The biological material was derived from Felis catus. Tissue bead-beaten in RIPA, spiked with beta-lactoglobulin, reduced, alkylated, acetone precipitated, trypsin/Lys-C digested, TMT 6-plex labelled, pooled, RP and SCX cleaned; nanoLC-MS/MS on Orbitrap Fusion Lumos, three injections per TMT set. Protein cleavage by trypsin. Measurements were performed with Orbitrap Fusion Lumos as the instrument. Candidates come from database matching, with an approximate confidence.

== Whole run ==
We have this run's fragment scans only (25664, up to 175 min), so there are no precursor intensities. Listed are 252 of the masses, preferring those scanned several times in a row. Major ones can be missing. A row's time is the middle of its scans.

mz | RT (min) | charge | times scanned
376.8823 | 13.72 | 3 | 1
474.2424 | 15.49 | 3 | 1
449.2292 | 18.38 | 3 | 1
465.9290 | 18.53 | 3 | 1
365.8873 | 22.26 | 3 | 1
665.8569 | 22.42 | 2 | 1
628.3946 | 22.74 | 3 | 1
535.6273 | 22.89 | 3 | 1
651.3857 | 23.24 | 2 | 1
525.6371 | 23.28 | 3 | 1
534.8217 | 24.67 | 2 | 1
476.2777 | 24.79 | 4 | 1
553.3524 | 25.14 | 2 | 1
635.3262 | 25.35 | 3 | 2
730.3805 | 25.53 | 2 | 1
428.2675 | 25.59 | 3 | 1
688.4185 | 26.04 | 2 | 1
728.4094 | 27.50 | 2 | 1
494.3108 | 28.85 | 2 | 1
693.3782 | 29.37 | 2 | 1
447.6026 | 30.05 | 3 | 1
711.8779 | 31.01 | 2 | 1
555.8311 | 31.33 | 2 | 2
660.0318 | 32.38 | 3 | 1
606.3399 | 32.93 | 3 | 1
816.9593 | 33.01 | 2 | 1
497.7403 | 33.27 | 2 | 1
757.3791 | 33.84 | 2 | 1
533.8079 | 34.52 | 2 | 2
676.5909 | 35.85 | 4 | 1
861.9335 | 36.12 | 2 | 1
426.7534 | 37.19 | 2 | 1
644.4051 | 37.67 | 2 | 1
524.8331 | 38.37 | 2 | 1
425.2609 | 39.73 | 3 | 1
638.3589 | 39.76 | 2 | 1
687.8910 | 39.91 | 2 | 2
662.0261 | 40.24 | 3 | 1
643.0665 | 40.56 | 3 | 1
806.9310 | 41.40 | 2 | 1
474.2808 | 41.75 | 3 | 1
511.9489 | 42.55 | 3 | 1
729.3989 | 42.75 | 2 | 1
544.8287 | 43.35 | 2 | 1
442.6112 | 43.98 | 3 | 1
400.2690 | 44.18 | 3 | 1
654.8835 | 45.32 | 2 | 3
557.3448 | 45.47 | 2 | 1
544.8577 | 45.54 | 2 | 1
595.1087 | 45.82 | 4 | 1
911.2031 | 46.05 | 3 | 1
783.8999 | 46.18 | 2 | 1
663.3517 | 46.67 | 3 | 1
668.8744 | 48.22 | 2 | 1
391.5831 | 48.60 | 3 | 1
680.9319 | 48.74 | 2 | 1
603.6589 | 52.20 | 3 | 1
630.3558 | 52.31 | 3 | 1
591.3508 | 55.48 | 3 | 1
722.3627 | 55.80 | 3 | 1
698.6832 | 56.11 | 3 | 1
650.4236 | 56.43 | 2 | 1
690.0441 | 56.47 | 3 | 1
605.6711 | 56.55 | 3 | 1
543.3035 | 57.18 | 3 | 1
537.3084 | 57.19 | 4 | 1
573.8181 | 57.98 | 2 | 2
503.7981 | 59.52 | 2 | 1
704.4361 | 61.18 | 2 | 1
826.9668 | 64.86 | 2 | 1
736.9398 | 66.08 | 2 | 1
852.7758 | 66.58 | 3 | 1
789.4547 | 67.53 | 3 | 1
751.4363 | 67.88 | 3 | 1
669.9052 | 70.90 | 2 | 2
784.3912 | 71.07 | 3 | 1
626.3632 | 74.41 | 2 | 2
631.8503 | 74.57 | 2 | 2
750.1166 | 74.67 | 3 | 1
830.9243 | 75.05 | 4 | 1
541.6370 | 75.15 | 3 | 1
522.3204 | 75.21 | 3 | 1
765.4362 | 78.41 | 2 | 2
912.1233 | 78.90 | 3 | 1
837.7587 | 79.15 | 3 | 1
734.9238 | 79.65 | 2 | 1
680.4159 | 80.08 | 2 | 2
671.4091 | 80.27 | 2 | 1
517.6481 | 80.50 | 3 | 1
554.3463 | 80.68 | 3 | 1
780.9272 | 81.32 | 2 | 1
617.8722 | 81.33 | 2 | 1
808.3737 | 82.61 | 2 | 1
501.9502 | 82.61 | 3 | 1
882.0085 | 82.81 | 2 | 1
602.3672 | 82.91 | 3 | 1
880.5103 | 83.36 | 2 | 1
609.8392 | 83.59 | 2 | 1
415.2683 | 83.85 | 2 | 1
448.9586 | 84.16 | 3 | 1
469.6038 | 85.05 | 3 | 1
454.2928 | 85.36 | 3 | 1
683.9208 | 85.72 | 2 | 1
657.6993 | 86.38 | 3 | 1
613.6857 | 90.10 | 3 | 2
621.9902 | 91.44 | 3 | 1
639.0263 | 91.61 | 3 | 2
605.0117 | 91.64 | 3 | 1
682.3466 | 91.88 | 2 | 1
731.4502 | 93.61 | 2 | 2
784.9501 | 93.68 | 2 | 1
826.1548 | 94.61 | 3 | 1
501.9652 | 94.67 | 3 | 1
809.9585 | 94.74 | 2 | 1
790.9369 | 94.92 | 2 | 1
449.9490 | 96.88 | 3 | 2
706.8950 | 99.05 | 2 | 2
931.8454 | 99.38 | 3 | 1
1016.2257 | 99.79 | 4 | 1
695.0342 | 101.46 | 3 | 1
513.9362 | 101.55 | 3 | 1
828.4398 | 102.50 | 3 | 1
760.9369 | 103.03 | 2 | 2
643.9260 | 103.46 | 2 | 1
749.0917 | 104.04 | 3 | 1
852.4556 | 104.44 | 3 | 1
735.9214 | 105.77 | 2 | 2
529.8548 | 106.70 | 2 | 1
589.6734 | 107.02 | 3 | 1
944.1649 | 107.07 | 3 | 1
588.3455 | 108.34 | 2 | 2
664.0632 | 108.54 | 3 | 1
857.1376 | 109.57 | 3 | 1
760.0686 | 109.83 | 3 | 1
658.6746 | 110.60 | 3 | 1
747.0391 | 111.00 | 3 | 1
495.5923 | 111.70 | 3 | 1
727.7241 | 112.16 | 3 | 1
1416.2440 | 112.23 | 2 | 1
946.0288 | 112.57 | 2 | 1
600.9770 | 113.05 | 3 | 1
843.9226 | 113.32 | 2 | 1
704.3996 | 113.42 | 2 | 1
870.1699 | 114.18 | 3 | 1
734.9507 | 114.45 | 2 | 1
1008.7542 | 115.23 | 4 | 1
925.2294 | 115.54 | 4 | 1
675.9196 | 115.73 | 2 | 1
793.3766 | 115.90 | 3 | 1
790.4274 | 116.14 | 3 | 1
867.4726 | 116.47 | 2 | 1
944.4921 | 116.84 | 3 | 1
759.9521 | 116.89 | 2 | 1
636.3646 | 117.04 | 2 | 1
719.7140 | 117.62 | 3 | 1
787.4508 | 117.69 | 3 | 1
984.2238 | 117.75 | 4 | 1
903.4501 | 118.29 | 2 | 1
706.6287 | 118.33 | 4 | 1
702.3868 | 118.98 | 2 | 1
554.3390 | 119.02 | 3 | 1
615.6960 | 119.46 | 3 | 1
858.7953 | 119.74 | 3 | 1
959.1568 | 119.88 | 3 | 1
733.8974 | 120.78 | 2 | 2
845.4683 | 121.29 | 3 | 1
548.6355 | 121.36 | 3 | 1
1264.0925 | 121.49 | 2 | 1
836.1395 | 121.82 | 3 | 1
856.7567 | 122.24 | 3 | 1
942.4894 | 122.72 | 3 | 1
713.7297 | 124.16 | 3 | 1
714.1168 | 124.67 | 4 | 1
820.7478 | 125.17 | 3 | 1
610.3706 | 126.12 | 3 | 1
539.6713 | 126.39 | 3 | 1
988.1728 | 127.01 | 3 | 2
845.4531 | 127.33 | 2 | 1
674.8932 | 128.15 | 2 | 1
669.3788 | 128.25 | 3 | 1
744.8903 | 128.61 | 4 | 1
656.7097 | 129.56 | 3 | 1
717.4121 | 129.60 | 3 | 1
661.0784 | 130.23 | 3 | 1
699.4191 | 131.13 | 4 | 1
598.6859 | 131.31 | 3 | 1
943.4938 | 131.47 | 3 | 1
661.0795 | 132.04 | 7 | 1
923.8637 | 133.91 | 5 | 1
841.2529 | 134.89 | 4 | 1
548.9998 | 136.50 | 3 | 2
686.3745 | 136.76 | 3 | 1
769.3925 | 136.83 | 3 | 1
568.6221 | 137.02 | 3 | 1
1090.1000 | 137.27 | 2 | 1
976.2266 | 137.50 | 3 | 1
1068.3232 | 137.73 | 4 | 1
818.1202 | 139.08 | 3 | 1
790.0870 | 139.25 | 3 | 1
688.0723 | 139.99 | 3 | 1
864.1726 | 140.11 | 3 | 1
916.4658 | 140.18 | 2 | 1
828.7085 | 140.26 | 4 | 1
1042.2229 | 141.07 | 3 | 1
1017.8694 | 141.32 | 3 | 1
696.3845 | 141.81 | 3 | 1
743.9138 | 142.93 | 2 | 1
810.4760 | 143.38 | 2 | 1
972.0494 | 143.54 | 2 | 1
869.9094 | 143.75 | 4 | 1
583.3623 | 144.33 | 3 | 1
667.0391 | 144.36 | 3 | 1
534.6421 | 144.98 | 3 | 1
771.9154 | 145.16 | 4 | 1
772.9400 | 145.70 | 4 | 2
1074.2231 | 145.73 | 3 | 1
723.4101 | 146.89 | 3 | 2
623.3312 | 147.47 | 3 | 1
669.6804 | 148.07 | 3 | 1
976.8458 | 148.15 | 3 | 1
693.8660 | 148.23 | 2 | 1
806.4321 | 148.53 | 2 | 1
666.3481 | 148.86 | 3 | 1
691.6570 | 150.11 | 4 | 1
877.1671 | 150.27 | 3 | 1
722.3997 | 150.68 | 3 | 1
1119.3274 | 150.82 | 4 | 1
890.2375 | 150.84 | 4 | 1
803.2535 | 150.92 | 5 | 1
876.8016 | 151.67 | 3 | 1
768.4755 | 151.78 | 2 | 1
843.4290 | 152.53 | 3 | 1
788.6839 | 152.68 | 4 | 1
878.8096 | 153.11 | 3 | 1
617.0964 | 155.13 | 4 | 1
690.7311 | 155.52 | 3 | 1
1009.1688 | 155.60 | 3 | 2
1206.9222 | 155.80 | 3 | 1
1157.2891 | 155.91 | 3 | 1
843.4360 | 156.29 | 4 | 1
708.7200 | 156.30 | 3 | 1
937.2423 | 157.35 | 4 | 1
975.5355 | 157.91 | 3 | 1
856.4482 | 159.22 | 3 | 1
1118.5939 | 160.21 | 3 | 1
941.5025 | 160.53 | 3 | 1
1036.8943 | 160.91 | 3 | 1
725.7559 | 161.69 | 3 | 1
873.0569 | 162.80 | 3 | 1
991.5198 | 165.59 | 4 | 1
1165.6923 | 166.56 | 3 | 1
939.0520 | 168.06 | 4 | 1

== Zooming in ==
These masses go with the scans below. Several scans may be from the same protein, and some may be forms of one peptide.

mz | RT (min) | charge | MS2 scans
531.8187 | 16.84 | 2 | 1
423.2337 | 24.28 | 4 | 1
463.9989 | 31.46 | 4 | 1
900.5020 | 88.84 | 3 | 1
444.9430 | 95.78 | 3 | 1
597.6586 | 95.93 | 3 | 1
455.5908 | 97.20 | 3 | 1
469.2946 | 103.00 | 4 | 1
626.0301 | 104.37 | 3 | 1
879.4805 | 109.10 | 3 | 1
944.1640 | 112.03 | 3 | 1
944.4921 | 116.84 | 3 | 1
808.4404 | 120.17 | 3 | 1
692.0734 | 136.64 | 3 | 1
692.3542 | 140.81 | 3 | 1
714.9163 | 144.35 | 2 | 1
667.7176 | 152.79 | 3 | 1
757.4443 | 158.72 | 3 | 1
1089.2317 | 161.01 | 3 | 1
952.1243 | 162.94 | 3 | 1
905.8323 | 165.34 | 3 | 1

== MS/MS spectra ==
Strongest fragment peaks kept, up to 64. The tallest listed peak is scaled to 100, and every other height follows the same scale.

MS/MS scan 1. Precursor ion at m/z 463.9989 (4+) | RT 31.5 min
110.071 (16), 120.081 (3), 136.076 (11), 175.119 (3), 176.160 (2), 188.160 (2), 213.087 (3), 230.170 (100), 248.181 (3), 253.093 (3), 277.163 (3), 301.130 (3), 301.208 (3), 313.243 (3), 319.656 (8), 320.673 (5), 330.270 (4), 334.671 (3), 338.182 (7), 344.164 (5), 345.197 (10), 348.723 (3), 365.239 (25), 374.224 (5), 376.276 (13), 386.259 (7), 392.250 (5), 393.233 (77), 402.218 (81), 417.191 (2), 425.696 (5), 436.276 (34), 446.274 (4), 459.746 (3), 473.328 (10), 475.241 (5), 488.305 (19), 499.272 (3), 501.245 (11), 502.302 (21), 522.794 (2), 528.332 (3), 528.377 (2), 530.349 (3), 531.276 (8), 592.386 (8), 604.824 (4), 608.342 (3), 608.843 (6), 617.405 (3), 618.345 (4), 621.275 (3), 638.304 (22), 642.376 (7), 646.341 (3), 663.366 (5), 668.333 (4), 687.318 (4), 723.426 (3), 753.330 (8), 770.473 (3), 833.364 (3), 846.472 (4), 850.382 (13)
Peaks accounted for:
338.182  y2
501.245  y3
638.304  y4
319.656  y4 2+
753.330  y5
850.382  y6
425.696  y6 2+
345.197  b1
402.218  b2
499.272  b3
646.341  b4
502.302  b5 2+
608.342  b7 2+
621.275  y4-NH3
833.364  y6-NH3
374.224  a2
618.345  a4
459.746  parent-NH3 4+
110.071  immonium H
120.081  immonium F
136.076  immonium Y
230.170  tag ion
Plausible peptides:
  [TMT6plex]-DGPFK[TMT6plex]PDHYRY: almost certain
Source protein: S-adenosyl-L-homocysteine hydrolase NAD binding domain-containing protein (AHCY, A0ABI7Z0G6)

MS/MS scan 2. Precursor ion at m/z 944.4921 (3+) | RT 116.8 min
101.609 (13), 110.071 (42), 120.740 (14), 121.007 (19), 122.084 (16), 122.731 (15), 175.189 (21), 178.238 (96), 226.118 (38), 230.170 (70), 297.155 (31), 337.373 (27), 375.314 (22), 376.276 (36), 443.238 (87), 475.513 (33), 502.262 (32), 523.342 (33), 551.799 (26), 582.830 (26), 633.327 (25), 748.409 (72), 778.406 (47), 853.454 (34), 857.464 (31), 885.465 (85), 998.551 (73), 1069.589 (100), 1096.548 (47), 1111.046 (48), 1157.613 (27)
Peaks accounted for:
376.276  y1
523.342  y2
853.454  y5
1096.548  y7
748.409  b4
885.465  b5
443.238  b5 2+
998.551  b6
1069.589  b7
226.118  int. PQ
297.155  int. APQ
110.071  immonium H
230.170  tag ion
Plausible peptides:
  [TMT6plex]-FLQ[Deamidated]EHLAPQAQEIDQSNEFK[TMT6plex]: highly likely
Source protein: Isovaleryl-CoA dehydrogenase, mitochondrial (IVD, A0ABI7Y7Z3)

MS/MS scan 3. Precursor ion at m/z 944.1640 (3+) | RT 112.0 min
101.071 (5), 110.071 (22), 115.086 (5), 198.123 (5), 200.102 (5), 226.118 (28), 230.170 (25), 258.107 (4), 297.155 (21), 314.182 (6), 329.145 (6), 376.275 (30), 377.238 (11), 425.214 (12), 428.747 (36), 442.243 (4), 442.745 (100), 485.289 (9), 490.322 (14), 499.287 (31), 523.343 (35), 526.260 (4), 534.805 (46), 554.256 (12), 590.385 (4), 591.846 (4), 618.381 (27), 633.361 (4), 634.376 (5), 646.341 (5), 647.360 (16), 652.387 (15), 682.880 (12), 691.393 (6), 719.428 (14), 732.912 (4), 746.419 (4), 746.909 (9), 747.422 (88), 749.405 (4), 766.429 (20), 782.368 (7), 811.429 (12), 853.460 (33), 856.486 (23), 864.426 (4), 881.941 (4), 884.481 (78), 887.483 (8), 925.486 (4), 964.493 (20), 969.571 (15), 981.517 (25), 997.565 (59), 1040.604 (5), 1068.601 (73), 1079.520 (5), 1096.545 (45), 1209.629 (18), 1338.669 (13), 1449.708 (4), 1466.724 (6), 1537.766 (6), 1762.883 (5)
Against scan 2, the neutral mass is about 0.98 Da lighter. The peaks in common include scan 2's y1, y2, y5 and y7. Moved by the same mass, divided by the ion's charge: that scan's b4 to 747.422, b5 to 884.481, b5 2+ to 442.745, b6 to 997.565, b7 to 1068.601.
Peaks accounted for:
376.275  y1
523.343  y2
652.387  y3
766.429  y4
853.460  y5
981.517  y6
1096.545  y7
1209.629  y8
1338.669  y9
1466.724  y10
1537.766  y11
1762.883  y13
881.941  y13 2+
377.238  b1
490.322  b2
618.381  b3
747.422  b4
884.481  b5
442.745  b5 2+
997.565  b6
499.287  b6 2+
1068.601  b7
534.805  b7 2+
647.360  b9 2+
682.880  b10 2+
746.909  b11 2+
811.429  b12 2+
925.486  b14 2+
634.376  y3-H2O
749.405  y4-NH3
964.493  y6-NH3
1079.520  y7-NH3
1449.708  y10-NH3
590.385  a3
719.428  a4
856.486  a5
969.571  a6
1040.604  a7
198.123  int. PQ-CO
200.102  int. QA
226.118  int. PQ
258.107  int. QE
297.155  int. APQ
329.145  int. AQE
425.214  int. PQAQ
554.256  int. PQAQE
101.071  immonium Q
110.071  immonium H
230.170  tag ion
Plausible peptides:
  [TMT6plex]-FLQEHLAPQAQEIDQSNEFK[TMT6plex]: almost certain
Source protein: Isovaleryl-CoA dehydrogenase, mitochondrial (IVD, A0ABI7Y7Z3)

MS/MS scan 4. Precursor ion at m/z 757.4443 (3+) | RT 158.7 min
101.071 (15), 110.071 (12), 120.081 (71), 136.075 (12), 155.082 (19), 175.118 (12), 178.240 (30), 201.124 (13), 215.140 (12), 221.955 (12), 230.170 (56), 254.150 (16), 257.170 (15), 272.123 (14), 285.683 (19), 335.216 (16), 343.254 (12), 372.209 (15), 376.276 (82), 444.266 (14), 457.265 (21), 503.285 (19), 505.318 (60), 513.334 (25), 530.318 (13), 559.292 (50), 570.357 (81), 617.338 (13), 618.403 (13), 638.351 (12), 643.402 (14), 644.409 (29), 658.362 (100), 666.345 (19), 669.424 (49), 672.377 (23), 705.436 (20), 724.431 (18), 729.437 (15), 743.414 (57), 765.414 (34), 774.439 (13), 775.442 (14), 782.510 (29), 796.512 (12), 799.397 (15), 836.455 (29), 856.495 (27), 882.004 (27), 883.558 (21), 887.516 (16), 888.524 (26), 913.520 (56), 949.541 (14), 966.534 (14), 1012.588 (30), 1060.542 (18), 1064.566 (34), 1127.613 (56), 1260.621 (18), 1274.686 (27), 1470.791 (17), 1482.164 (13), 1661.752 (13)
Peaks accounted for:
376.276  y1
513.334  y2
257.170  y2 2+
570.357  y3
285.683  y3 2+
669.424  y4
335.216  y4 2+
782.510  y5
883.558  y6
444.266  b2
672.377  b4
743.414  b5
856.495  b6
913.520  b7
1012.588  b8
1127.613  b9
1274.686  b10
215.140  int. LT
272.123  int. GVD
110.071  immonium H
120.081  immonium F
230.170  tag ion
Plausible peptides:
  [TMT6plex]-VDVEALGVDFLTIVGHK[TMT6plex]: almost certain
Source protein: Selenocysteine lyase (SCLY, A0ABI7X0A7)

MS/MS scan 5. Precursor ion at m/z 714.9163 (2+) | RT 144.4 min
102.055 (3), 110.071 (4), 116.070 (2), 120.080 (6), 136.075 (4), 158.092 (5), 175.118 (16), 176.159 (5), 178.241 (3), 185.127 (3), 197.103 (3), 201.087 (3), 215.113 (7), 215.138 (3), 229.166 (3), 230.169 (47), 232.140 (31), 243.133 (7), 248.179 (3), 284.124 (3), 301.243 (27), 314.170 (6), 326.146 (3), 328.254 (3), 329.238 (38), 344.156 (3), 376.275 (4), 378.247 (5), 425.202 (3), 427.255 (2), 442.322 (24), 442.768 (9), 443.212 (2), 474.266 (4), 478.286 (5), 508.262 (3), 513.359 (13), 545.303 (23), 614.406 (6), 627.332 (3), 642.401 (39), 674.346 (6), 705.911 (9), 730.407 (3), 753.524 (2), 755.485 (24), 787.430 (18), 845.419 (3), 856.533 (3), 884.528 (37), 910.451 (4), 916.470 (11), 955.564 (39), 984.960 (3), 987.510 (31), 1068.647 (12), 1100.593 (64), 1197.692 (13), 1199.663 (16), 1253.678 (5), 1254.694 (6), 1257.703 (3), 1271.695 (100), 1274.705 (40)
Peaks accounted for: no assignments
Plausible peptides: unassigned

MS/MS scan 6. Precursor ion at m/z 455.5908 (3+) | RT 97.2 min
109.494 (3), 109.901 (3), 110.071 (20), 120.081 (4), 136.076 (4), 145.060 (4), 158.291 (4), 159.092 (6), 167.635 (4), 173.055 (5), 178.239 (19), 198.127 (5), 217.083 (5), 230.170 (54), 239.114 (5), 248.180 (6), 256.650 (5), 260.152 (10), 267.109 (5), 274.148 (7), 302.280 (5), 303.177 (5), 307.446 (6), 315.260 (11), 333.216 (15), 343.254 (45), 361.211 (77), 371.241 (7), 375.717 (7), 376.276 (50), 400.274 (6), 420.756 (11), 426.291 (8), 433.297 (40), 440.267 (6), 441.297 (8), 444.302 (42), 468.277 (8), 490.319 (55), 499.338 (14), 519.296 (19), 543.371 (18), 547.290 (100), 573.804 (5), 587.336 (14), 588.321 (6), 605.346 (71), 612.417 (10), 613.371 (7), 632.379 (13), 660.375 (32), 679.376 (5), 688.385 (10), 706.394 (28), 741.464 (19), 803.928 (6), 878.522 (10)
Peaks accounted for: no assignments
Plausible peptides: unidentified

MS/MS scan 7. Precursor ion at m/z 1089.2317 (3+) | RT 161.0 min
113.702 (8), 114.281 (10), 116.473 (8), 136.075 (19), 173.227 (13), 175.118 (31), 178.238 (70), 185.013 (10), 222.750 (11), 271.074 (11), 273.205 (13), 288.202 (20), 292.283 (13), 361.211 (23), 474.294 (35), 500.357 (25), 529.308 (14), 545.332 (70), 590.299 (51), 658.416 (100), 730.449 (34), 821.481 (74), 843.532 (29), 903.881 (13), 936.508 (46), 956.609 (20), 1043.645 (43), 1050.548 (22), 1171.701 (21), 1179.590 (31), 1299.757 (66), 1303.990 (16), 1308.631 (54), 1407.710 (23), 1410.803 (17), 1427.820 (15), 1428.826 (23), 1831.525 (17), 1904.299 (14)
Peaks accounted for:
175.118  y1
288.202  y2
500.357  y4
730.449  y6
843.532  y7
956.609  y8
1043.645  y9
1171.701  y10
1299.757  y12
1427.820  y13
361.211  b1
474.294  b2
545.332  b3
658.416  b4
821.481  b5
936.508  b6
1050.548  b7
1179.590  b8
1308.631  b9
1407.710  b10
1410.803  y13-NH3
136.075  immonium Y
1428.826  y13 isotope
Plausible peptides:
  [TMT6plex]-MIALYDNEEVGSESAQGAQSLLTELVLR: almost certain
Source protein: Aspartyl aminopeptidase (DNPEP, A0ABI7XXC0)

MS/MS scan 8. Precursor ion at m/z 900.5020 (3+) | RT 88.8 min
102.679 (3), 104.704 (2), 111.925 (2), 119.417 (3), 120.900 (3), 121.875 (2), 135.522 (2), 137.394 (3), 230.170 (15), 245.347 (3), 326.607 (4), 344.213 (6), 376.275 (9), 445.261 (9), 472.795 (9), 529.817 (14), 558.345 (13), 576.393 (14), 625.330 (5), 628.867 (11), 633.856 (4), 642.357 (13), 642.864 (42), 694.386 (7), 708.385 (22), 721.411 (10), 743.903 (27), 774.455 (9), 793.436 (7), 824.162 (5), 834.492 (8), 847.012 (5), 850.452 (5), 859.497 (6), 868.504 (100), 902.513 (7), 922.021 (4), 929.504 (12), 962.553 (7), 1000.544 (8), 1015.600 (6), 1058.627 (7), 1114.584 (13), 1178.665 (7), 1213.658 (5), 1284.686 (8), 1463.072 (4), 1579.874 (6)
Peaks accounted for: no assignments
Plausible peptides: unknown
Seems to contain ions of: [TMT6plex]-VK[TMT6plex]EENPEMAVNASSIPEQIR [z=3] - y5 642.357, y8 929.504, y9 1000.544, b5 1058.627, y10 1114.584, y11 1213.658, y12 1284.686

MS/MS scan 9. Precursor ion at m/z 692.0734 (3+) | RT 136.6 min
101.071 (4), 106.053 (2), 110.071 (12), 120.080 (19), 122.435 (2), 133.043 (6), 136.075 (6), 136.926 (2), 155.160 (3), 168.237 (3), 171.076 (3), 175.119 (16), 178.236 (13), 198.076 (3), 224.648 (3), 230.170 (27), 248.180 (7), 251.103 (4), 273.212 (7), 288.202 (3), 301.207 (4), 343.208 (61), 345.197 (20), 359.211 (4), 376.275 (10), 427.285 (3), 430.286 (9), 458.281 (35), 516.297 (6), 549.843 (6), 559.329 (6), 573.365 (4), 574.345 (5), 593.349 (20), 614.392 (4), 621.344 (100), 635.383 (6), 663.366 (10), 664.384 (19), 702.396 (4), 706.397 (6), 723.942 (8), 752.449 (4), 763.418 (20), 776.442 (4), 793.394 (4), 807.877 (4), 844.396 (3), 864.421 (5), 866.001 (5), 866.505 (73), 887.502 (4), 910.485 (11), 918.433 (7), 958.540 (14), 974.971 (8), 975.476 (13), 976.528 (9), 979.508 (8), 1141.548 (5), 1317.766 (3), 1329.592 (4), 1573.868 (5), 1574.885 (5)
Peaks accounted for:
175.119  y1
343.208  y3
549.843  y8 2+
887.502  y14 2+
301.207  b1
516.297  b3
663.366  b4
776.442  b5
976.528  b7
723.942  b9 2+
752.449  b10 2+
866.505  b12 2+
273.212  a1
120.080  immonium F
230.170  tag ion
Plausible peptides:
  [TMT6plex]-ANTFIAELK[TMT6plex]GLDPAR: almost certain
Source protein: Malate dehydrogenase, mitochondrial (MDH2, K0J107)

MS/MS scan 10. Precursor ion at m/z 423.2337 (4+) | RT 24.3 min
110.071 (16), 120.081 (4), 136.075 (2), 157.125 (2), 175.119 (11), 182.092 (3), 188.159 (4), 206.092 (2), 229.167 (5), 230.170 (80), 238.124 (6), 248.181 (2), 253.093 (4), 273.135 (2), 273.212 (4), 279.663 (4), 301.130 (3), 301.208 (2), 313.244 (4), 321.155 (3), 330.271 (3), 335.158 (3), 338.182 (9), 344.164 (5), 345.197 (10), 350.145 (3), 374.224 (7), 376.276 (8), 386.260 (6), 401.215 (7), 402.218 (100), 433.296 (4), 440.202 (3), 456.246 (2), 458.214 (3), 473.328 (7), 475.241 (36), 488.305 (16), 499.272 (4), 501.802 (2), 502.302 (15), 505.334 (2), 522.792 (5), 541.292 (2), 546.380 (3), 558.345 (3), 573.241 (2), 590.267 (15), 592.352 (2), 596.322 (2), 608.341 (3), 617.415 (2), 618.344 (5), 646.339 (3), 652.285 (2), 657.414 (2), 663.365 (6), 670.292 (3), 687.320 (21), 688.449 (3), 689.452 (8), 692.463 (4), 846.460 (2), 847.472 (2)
Against scan 1, the neutral mass is about 163.06 Da lighter. Recurring here: scan 1's b1, b2, b3, b4, b5 2+ and b7 2+. Moved by the same mass, divided by the ion's charge: that scan's y2 to 175.119 (y1 here), y3 to 338.182 (y2 here), y4 to 475.241 (y3 here), y4 2+ to 238.124 (y3 2+ here), y5 to 590.267 (y4 here).
Peaks accounted for:
175.119  y1
338.182  y2
475.241  y3
238.124  y3 2+
590.267  y4
687.320  y5
344.164  y5 2+
522.792  y6 2+
596.322  y7 2+
345.197  b1
402.218  b2
499.272  b3
646.339  b4
502.302  b5 2+
608.341  b7 2+
321.155  y2-NH3
458.214  y3-NH3
573.241  y4-NH3
670.292  y5-NH3
335.158  y5-H2O 2+
374.224  a2
618.344  a4
253.093  int. DH
273.135  int. HY-CO
301.130  int. HY
350.145  int. PDH
505.334  int. FK[TMT6plex]
110.071  immonium H
120.081  immonium F
136.075  immonium Y
230.170  tag ion
Plausible peptides:
  [TMT6plex]-DGPFK[TMT6plex]PDHYR: almost certain
Source protein: S-adenosyl-L-homocysteine hydrolase NAD binding domain-containing protein (AHCY, A0ABI7Z0G6)

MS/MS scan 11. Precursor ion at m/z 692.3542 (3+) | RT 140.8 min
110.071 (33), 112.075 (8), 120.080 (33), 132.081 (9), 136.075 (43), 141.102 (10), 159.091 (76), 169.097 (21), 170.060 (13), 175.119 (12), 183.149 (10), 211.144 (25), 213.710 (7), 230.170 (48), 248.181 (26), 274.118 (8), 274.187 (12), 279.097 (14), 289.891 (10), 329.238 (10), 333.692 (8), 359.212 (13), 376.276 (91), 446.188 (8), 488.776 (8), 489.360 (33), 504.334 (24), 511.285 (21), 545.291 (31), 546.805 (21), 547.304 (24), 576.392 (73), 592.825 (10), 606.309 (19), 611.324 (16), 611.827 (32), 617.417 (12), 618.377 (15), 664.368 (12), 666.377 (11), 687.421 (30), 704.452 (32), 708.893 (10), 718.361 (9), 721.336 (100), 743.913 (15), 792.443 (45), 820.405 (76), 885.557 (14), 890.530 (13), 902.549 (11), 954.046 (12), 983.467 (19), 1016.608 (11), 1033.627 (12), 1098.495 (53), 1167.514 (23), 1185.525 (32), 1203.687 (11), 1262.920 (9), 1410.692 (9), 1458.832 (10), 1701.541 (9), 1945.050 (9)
Peaks accounted for:
376.276  y1
489.360  y2
576.392  y3
704.452  y4
890.530  y5
606.309  b3
721.336  b4
820.405  b5
983.467  b6
1098.495  b7
1185.525  b8
687.421  y4-NH3
1167.514  b8-H2O
274.118  int. SW
279.097  int. YD
120.080  immonium F
136.075  immonium Y
159.091  immonium W
230.170  tag ion
Plausible peptides:
  [TMT6plex]-NFDDVYDSWQSIK[TMT6plex]: almost certain
Source protein: Alpha-galactosidase (GLA, A0ABI7Y955)

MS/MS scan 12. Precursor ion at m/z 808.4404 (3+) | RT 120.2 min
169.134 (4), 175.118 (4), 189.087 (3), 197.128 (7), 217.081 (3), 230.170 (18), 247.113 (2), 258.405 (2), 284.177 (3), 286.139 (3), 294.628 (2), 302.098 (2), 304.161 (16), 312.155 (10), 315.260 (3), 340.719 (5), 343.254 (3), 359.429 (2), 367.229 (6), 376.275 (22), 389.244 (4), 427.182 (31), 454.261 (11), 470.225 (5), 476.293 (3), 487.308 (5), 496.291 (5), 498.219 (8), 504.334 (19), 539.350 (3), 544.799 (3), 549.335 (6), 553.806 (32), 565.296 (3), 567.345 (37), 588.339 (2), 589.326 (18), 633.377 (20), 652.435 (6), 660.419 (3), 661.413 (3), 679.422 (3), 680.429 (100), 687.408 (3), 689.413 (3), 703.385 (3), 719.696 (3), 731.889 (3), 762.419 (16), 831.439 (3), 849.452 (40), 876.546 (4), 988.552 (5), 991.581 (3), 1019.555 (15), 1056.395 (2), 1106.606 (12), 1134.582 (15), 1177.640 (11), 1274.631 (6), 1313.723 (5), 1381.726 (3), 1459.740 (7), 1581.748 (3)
Peaks accounted for:
376.275  y1
504.334  y2
633.377  y3
762.419  y4
849.452  y5
1019.555  y7
367.229  b1
454.261  b2
567.345  b3
284.177  b3 2+
680.429  b4
340.719  b4 2+
389.244  b5 2+
876.546  b6
991.581  b7
496.291  b7 2+
1106.606  b8
553.806  b8 2+
1177.640  b9
589.326  b9 2+
487.308  y2-NH3
831.439  y5-H2O
549.335  b3-H2O
544.799  b8-H2O 2+
539.350  a3
652.435  a4
169.134  int. PV-CO
189.087  int. SE-CO
197.128  int. PV
217.081  int. SE
302.098  int. DDA
312.155  int. PVD
427.182  int. PVDD
498.219  int. PVDDA
230.170  tag ion
Plausible peptides:
  [TMT6plex]-HSLLPVDDAINGLSEEQK[TMT6plex]: almost certain
Source protein: Isovaleryl-CoA dehydrogenase, mitochondrial (IVD, A0ABI7Y7Z3)

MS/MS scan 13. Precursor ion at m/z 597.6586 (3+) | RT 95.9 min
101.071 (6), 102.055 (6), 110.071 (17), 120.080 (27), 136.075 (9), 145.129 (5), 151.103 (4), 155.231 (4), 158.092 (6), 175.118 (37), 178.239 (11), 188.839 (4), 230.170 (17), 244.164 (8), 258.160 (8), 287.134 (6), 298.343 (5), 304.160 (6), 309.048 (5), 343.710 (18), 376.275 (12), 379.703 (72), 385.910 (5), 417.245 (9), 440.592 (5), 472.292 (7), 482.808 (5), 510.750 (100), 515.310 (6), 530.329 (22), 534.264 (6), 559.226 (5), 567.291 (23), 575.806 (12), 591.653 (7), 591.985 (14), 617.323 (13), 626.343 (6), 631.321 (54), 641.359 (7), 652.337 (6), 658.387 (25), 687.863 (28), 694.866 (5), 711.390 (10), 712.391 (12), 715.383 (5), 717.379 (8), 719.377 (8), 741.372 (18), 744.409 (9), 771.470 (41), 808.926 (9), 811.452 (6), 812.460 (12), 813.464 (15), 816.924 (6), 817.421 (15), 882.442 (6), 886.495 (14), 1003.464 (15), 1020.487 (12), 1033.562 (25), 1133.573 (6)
Peaks accounted for:
175.118  y1
304.160  y2
417.245  y3
530.329  y4
658.387  y5
771.470  y6
886.495  y7
1033.562  y8
515.310  b2
258.160  b2 2+
379.703  b4 2+
1020.487  b6
510.750  b6 2+
1133.573  b7
567.291  b7 2+
631.321  b8 2+
687.863  b9 2+
744.409  b10 2+
808.926  b11 2+
158.092  y1-NH3
287.134  y2-NH3
641.359  y5-NH3
626.343  b3-NH3
741.372  b4-NH3
1003.464  b6-NH3
591.653  parent-H2O 3+
591.985  parent-NH3 3+
101.071  immonium Q
102.055  immonium E
120.080  immonium F
230.170  tag ion
Plausible peptides:
  [TMT6plex]-REQDFDLQLLER: almost certain
Source protein: Pleckstrin homology domain containing A7 (PLEKHA5, A0ABI7XND1)

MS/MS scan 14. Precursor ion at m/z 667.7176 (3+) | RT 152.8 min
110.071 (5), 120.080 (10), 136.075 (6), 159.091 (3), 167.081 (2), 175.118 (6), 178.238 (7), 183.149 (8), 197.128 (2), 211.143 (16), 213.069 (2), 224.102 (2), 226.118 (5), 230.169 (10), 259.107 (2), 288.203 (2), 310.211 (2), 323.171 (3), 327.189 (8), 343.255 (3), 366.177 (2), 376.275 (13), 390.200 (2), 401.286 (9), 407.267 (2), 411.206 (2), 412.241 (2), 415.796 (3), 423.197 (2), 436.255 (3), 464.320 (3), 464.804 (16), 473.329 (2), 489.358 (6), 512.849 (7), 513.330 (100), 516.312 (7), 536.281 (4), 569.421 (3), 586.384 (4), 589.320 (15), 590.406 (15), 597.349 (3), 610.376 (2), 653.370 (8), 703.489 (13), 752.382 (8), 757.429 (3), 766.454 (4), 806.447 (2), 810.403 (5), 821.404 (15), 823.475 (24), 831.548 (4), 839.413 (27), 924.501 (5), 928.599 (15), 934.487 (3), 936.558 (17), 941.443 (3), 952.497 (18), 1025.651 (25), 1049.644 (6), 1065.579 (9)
Peaks accounted for:
175.118  y1
288.203  y2
401.286  y3
516.312  y4
653.370  y5
327.189  y5 2+
766.454  y6
823.475  y7
412.241  y7 2+
936.558  y8
1049.644  y9
343.255  b1
589.320  b3
752.382  b4
839.413  b5
952.497  b6
1065.579  b7
806.447  y7-NH3
821.404  b5-H2O
934.487  b6-H2O
924.501  a6
366.177  int. IHD
423.197  int. GIHD
110.071  immonium H
136.075  immonium Y
230.169  tag ion
Plausible peptides:
  [TMT6plex]-IMDYSLLLGIHDIIR: almost certain
Source protein: Phosphatidylinositol 5-phosphate 4-kinase type-2 gamma (PIP4K2C, A0ABI7Z5Z7)

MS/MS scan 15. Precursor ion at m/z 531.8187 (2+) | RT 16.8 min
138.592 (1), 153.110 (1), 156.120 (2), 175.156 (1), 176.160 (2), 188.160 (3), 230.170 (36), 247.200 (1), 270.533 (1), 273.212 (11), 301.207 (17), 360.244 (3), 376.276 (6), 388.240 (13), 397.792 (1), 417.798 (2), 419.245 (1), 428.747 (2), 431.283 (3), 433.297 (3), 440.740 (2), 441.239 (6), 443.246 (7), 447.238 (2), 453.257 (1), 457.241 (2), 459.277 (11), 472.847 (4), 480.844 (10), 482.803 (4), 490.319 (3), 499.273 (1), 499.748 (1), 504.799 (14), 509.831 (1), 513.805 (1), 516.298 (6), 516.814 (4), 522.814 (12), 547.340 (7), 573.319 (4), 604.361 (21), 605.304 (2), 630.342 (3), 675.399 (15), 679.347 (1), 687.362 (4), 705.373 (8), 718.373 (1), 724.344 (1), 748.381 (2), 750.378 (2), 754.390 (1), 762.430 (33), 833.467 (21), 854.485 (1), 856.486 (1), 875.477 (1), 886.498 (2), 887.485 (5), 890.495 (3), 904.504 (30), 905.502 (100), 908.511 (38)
Peaks accounted for:
376.276  y1
433.297  y2
490.319  y3
547.340  y4
604.361  y5
675.399  y6
762.430  y7
301.207  b1
388.240  b2
459.277  b3
516.298  b4
573.319  b5
630.342  b6
687.362  b7
273.212  a1
360.244  a2
431.283  a3
522.814  parent-H2O 2+
230.170  tag ion
Plausible peptides:
  [TMT6plex]-ASAGGGGK[TMT6plex]: almost certain
Source protein: Propionyl-CoA carboxylase alpha chain, mitochondrial (PCCA, A0ABI7WMA6)

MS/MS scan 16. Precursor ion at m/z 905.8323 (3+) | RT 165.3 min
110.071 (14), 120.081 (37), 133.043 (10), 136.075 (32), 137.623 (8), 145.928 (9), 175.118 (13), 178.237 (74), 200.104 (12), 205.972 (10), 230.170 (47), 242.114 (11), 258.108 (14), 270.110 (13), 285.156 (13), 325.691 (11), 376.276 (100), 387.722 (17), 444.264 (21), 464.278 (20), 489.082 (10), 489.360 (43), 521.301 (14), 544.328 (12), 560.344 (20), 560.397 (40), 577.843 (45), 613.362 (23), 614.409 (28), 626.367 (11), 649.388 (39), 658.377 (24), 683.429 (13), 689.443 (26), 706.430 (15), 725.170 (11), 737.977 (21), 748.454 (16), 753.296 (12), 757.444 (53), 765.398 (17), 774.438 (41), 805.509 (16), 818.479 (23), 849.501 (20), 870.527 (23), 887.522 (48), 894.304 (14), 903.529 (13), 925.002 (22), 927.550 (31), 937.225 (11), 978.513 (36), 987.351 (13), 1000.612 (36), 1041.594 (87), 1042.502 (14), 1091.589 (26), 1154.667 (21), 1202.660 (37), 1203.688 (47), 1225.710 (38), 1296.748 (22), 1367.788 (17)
Peaks accounted for:
376.276  y1
489.360  y2
560.397  y3
689.443  y4
818.479  y5
978.513  y6
1091.589  y7
658.377  b3
757.444  b4
870.527  b5
927.550  b6
1041.594  b7
1154.667  b8
1225.710  b9
1296.748  b10
1367.788  b11
285.156  int. LGN
133.043  immonium C(cam)
230.170  tag ion
Plausible peptides:
  [TMT6plex]-LEWVLGNIAAAQELC[Carbamidomethyl]EEALK[TMT6plex]: almost certain
Source protein: Pre-mRNA-processing factor 6 (PRPF6, A0ABI7WRX2)

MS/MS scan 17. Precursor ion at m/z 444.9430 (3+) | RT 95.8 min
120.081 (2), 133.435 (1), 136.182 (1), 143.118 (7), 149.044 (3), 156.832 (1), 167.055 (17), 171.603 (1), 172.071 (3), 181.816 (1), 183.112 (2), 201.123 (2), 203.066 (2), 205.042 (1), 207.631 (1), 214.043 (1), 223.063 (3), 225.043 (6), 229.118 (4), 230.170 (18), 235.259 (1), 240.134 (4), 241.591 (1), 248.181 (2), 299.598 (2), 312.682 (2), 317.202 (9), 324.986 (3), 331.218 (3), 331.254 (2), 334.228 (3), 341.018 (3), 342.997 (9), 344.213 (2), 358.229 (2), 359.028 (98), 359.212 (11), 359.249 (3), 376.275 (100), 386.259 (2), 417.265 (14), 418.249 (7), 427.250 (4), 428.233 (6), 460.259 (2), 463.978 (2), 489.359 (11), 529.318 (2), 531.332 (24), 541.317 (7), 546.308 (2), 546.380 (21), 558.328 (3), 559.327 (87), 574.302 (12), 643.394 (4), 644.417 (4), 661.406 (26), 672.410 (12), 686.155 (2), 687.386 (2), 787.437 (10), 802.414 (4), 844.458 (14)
Peaks accounted for:
376.275  y1
489.359  y2
546.380  y3
661.406  y4
359.212  b1
559.327  b3
672.410  b4
787.437  b5
844.458  b6
359.249  y1-NH3
643.394  y4-H2O
428.233  b2-H2O
541.317  b3-H2O
331.218  a1
418.249  a2
531.332  a3
644.417  a4
183.112  int. SI-H2O
201.123  int. SI
229.118  int. LD
230.170  tag ion
Plausible peptides:
  [TMT6plex]-ESILDGLK[TMT6plex]: about even
  [TMT6plex]-ESLIDGIK[TMT6plex]: about even
These differ only by I and L, which have the same mass.
Source protein: S-adenosyl-L-homocysteine hydrolase NAD binding domain-containing protein (AHCY, A0ABI7Z0G6)

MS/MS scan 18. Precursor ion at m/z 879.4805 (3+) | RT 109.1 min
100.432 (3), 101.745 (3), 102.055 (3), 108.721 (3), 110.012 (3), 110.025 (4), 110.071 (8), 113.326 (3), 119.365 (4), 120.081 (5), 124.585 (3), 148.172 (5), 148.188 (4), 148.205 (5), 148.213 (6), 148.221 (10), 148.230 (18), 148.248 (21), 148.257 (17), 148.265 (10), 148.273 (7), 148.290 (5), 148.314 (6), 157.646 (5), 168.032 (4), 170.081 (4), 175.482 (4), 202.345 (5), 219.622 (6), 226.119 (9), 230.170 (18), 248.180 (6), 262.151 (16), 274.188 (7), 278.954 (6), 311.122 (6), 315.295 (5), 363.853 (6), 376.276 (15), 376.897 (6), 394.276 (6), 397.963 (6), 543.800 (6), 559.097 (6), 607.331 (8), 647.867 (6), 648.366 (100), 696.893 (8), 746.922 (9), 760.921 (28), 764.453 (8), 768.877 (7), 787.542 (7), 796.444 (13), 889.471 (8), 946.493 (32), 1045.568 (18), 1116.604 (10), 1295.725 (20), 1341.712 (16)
Peaks accounted for:
262.151  y2
889.471  y9
946.493  y10
1045.568  y11
1116.604  y12
1341.712  y14
787.542  b3
394.276  b3 2+
1295.725  b7
648.366  b7 2+
696.893  b8 2+
760.921  b9 2+
796.444  b10 2+
226.119  int. PQ
102.055  immonium E
230.170  tag ion
Plausible peptides:
  [TMT6plex]-K[TMT6plex]TVTYEDPQAVGGLASALDSR: highly likely
Source protein: Target of myb1 like 2 membrane trafficking protein (TOM1L2, A0ABI8AF28)

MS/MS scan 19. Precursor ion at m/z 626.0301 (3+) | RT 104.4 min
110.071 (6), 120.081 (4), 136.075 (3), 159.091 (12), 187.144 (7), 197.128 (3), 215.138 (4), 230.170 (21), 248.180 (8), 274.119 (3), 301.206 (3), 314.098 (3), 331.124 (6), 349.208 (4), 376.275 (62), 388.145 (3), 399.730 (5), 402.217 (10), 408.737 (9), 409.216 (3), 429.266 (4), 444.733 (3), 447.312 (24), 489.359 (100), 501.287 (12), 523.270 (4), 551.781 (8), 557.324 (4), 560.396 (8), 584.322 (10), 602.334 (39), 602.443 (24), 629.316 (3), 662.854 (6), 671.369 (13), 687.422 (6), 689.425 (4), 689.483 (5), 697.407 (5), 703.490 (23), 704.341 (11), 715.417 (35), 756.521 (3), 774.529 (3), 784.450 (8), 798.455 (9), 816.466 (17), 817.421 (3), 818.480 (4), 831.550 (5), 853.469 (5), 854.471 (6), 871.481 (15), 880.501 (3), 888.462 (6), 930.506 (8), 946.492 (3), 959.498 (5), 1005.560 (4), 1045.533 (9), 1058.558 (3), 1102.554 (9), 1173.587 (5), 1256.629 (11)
Peaks accounted for:
376.275  y1
489.359  y2
602.443  y3
703.490  y4
774.529  y5
831.550  y6
402.217  b2
501.287  b3
602.334  b4
715.417  b5
816.466  b6
930.506  b7
1045.533  b8
1102.554  b9
1173.587  b10
756.521  y5-H2O
584.322  b4-H2O
697.407  b5-H2O
798.455  b6-H2O
1256.629  b11-H2O
687.422  a5
187.144  int. TI-CO
197.128  int. TI-H2O
215.138  int. TI
331.124  int. TND
388.145  int. TNDG
230.170  tag ion
Plausible peptides:
  [TMT6plex]-GDVTITNDGATILK[TMT6plex]: almost certain
Source protein: T-complex protein 1 subunit delta (CCT4, A0ABI7VRY6)

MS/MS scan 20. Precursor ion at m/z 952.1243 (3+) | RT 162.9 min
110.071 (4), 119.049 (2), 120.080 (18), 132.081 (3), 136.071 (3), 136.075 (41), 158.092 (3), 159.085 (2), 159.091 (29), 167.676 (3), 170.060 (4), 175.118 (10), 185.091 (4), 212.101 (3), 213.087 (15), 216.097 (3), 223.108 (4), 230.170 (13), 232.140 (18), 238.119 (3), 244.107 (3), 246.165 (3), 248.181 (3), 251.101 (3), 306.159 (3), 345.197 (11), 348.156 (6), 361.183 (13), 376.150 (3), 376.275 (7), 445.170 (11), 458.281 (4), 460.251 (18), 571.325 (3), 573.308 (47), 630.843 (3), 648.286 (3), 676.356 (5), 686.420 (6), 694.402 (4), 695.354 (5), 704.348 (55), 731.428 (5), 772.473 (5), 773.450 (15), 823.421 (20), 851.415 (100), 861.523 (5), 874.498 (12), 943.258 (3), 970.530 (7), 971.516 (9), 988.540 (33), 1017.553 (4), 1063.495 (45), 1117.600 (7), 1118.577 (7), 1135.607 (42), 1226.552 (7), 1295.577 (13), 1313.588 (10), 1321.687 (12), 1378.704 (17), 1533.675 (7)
Peaks accounted for:
175.118  y1
232.140  y2
361.183  y3
460.251  y4
686.420  y6
773.450  y7
874.498  y8
988.540  y9
1135.607  y10
1321.687  y11
1378.704  y12
345.197  b1
458.281  b2
573.308  b3
704.348  b4
851.415  b5
1063.495  b7
1226.552  b8
1313.588  b9
1533.675  b11
158.092  y1-NH3
970.530  y9-H2O
971.516  y9-NH3
1117.600  y10-H2O
1118.577  y10-NH3
1295.577  b9-H2O
676.356  a4
823.421  a5
185.091  int. PD-CO
213.087  int. PD
216.097  int. NT
223.108  int. YS-CO
244.107  int. GW
251.101  int. YS
376.150  int. PDY
120.080  immonium F
136.075  immonium Y
159.091  immonium W
230.170  tag ion
Plausible peptides:
  [TMT6plex]-DLDMFPDYSYGWFNTSLIVEGR: almost certain
Source protein: D-amino-acid oxidase (DAO, A0ABI8ACL7)

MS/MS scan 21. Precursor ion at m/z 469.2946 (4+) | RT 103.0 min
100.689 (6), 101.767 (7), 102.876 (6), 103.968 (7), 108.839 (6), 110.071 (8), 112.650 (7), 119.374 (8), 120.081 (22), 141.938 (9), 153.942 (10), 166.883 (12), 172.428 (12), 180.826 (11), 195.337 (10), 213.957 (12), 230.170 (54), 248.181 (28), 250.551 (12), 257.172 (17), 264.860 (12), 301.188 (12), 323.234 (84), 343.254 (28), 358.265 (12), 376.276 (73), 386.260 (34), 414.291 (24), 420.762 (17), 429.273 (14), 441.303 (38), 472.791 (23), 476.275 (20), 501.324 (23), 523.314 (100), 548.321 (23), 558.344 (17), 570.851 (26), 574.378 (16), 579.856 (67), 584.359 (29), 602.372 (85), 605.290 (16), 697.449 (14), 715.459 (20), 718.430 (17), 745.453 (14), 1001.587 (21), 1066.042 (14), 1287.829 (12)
Peaks accounted for: no assignments
Plausible peptides: unknown

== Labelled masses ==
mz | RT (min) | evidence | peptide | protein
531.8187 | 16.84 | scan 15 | [TMT6plex]-ASAGGGGK[TMT6plex] | PCCA
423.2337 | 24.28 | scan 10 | [TMT6plex]-DGPFK[TMT6plex]PDHYR | AHCY
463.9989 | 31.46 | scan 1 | [TMT6plex]-DGPFK[TMT6plex]PDHYRY | AHCY
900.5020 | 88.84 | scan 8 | unknown | -
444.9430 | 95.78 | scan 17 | [TMT6plex]-ESILDGLK[TMT6plex] (I or L uncertain) | AHCY
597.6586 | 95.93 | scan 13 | [TMT6plex]-REQDFDLQLLER | PLEKHA5
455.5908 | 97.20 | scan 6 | unknown | -
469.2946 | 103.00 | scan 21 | unknown | -
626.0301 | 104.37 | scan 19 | [TMT6plex]-GDVTITNDGATILK[TMT6plex] | CCT4
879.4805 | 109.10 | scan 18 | [TMT6plex]-K[TMT6plex]TVTYEDPQAVGGLASALDSR | TOM1L2
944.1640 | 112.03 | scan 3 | [TMT6plex]-FLQEHLAPQAQEIDQSNEFK[TMT6plex] | IVD
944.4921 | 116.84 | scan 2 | [TMT6plex]-FLQ[Deamidated]EHLAPQAQEIDQSNEFK[TMT6plex] | IVD
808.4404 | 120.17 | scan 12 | [TMT6plex]-HSLLPVDDAINGLSEEQK[TMT6plex] | IVD
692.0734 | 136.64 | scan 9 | [TMT6plex]-ANTFIAELK[TMT6plex]GLDPAR | MDH2
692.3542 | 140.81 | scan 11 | [TMT6plex]-NFDDVYDSWQSIK[TMT6plex] | GLA
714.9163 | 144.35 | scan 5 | unknown | -
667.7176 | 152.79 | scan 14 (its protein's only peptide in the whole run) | [TMT6plex]-IMDYSLLLGIHDIIR | PIP4K2C (rests on one peptide)
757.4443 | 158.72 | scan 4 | [TMT6plex]-VDVEALGVDFLTIVGHK[TMT6plex] | SCLY
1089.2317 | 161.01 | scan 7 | [TMT6plex]-MIALYDNEEVGSESAQGAQSLLTELVLR | DNPEP
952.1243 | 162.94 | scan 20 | [TMT6plex]-DLDMFPDYSYGWFNTSLIVEGR | DAO
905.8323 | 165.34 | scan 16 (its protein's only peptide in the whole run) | [TMT6plex]-LEWVLGNIAAAQELC[Carbamidomethyl]EEALK[TMT6plex] | PRPF6 (rests on one peptide)

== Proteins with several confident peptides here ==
- Scans 1, 10 and 17: 3 peptides of S-adenosyl-L-homocysteine hydrolase NAD binding domain-containing protein (AHCY, A0ABI7Z0G6). These scans cover residues 205-212 and 430-440 of its 440 residues.
- Scans 2, 3 and 12: 2 peptides of Isovaleryl-CoA dehydrogenase, mitochondrial (IVD, A0ABI7Y7Z3). These scans cover residues 36-53 and 62-81 of its 429 residues.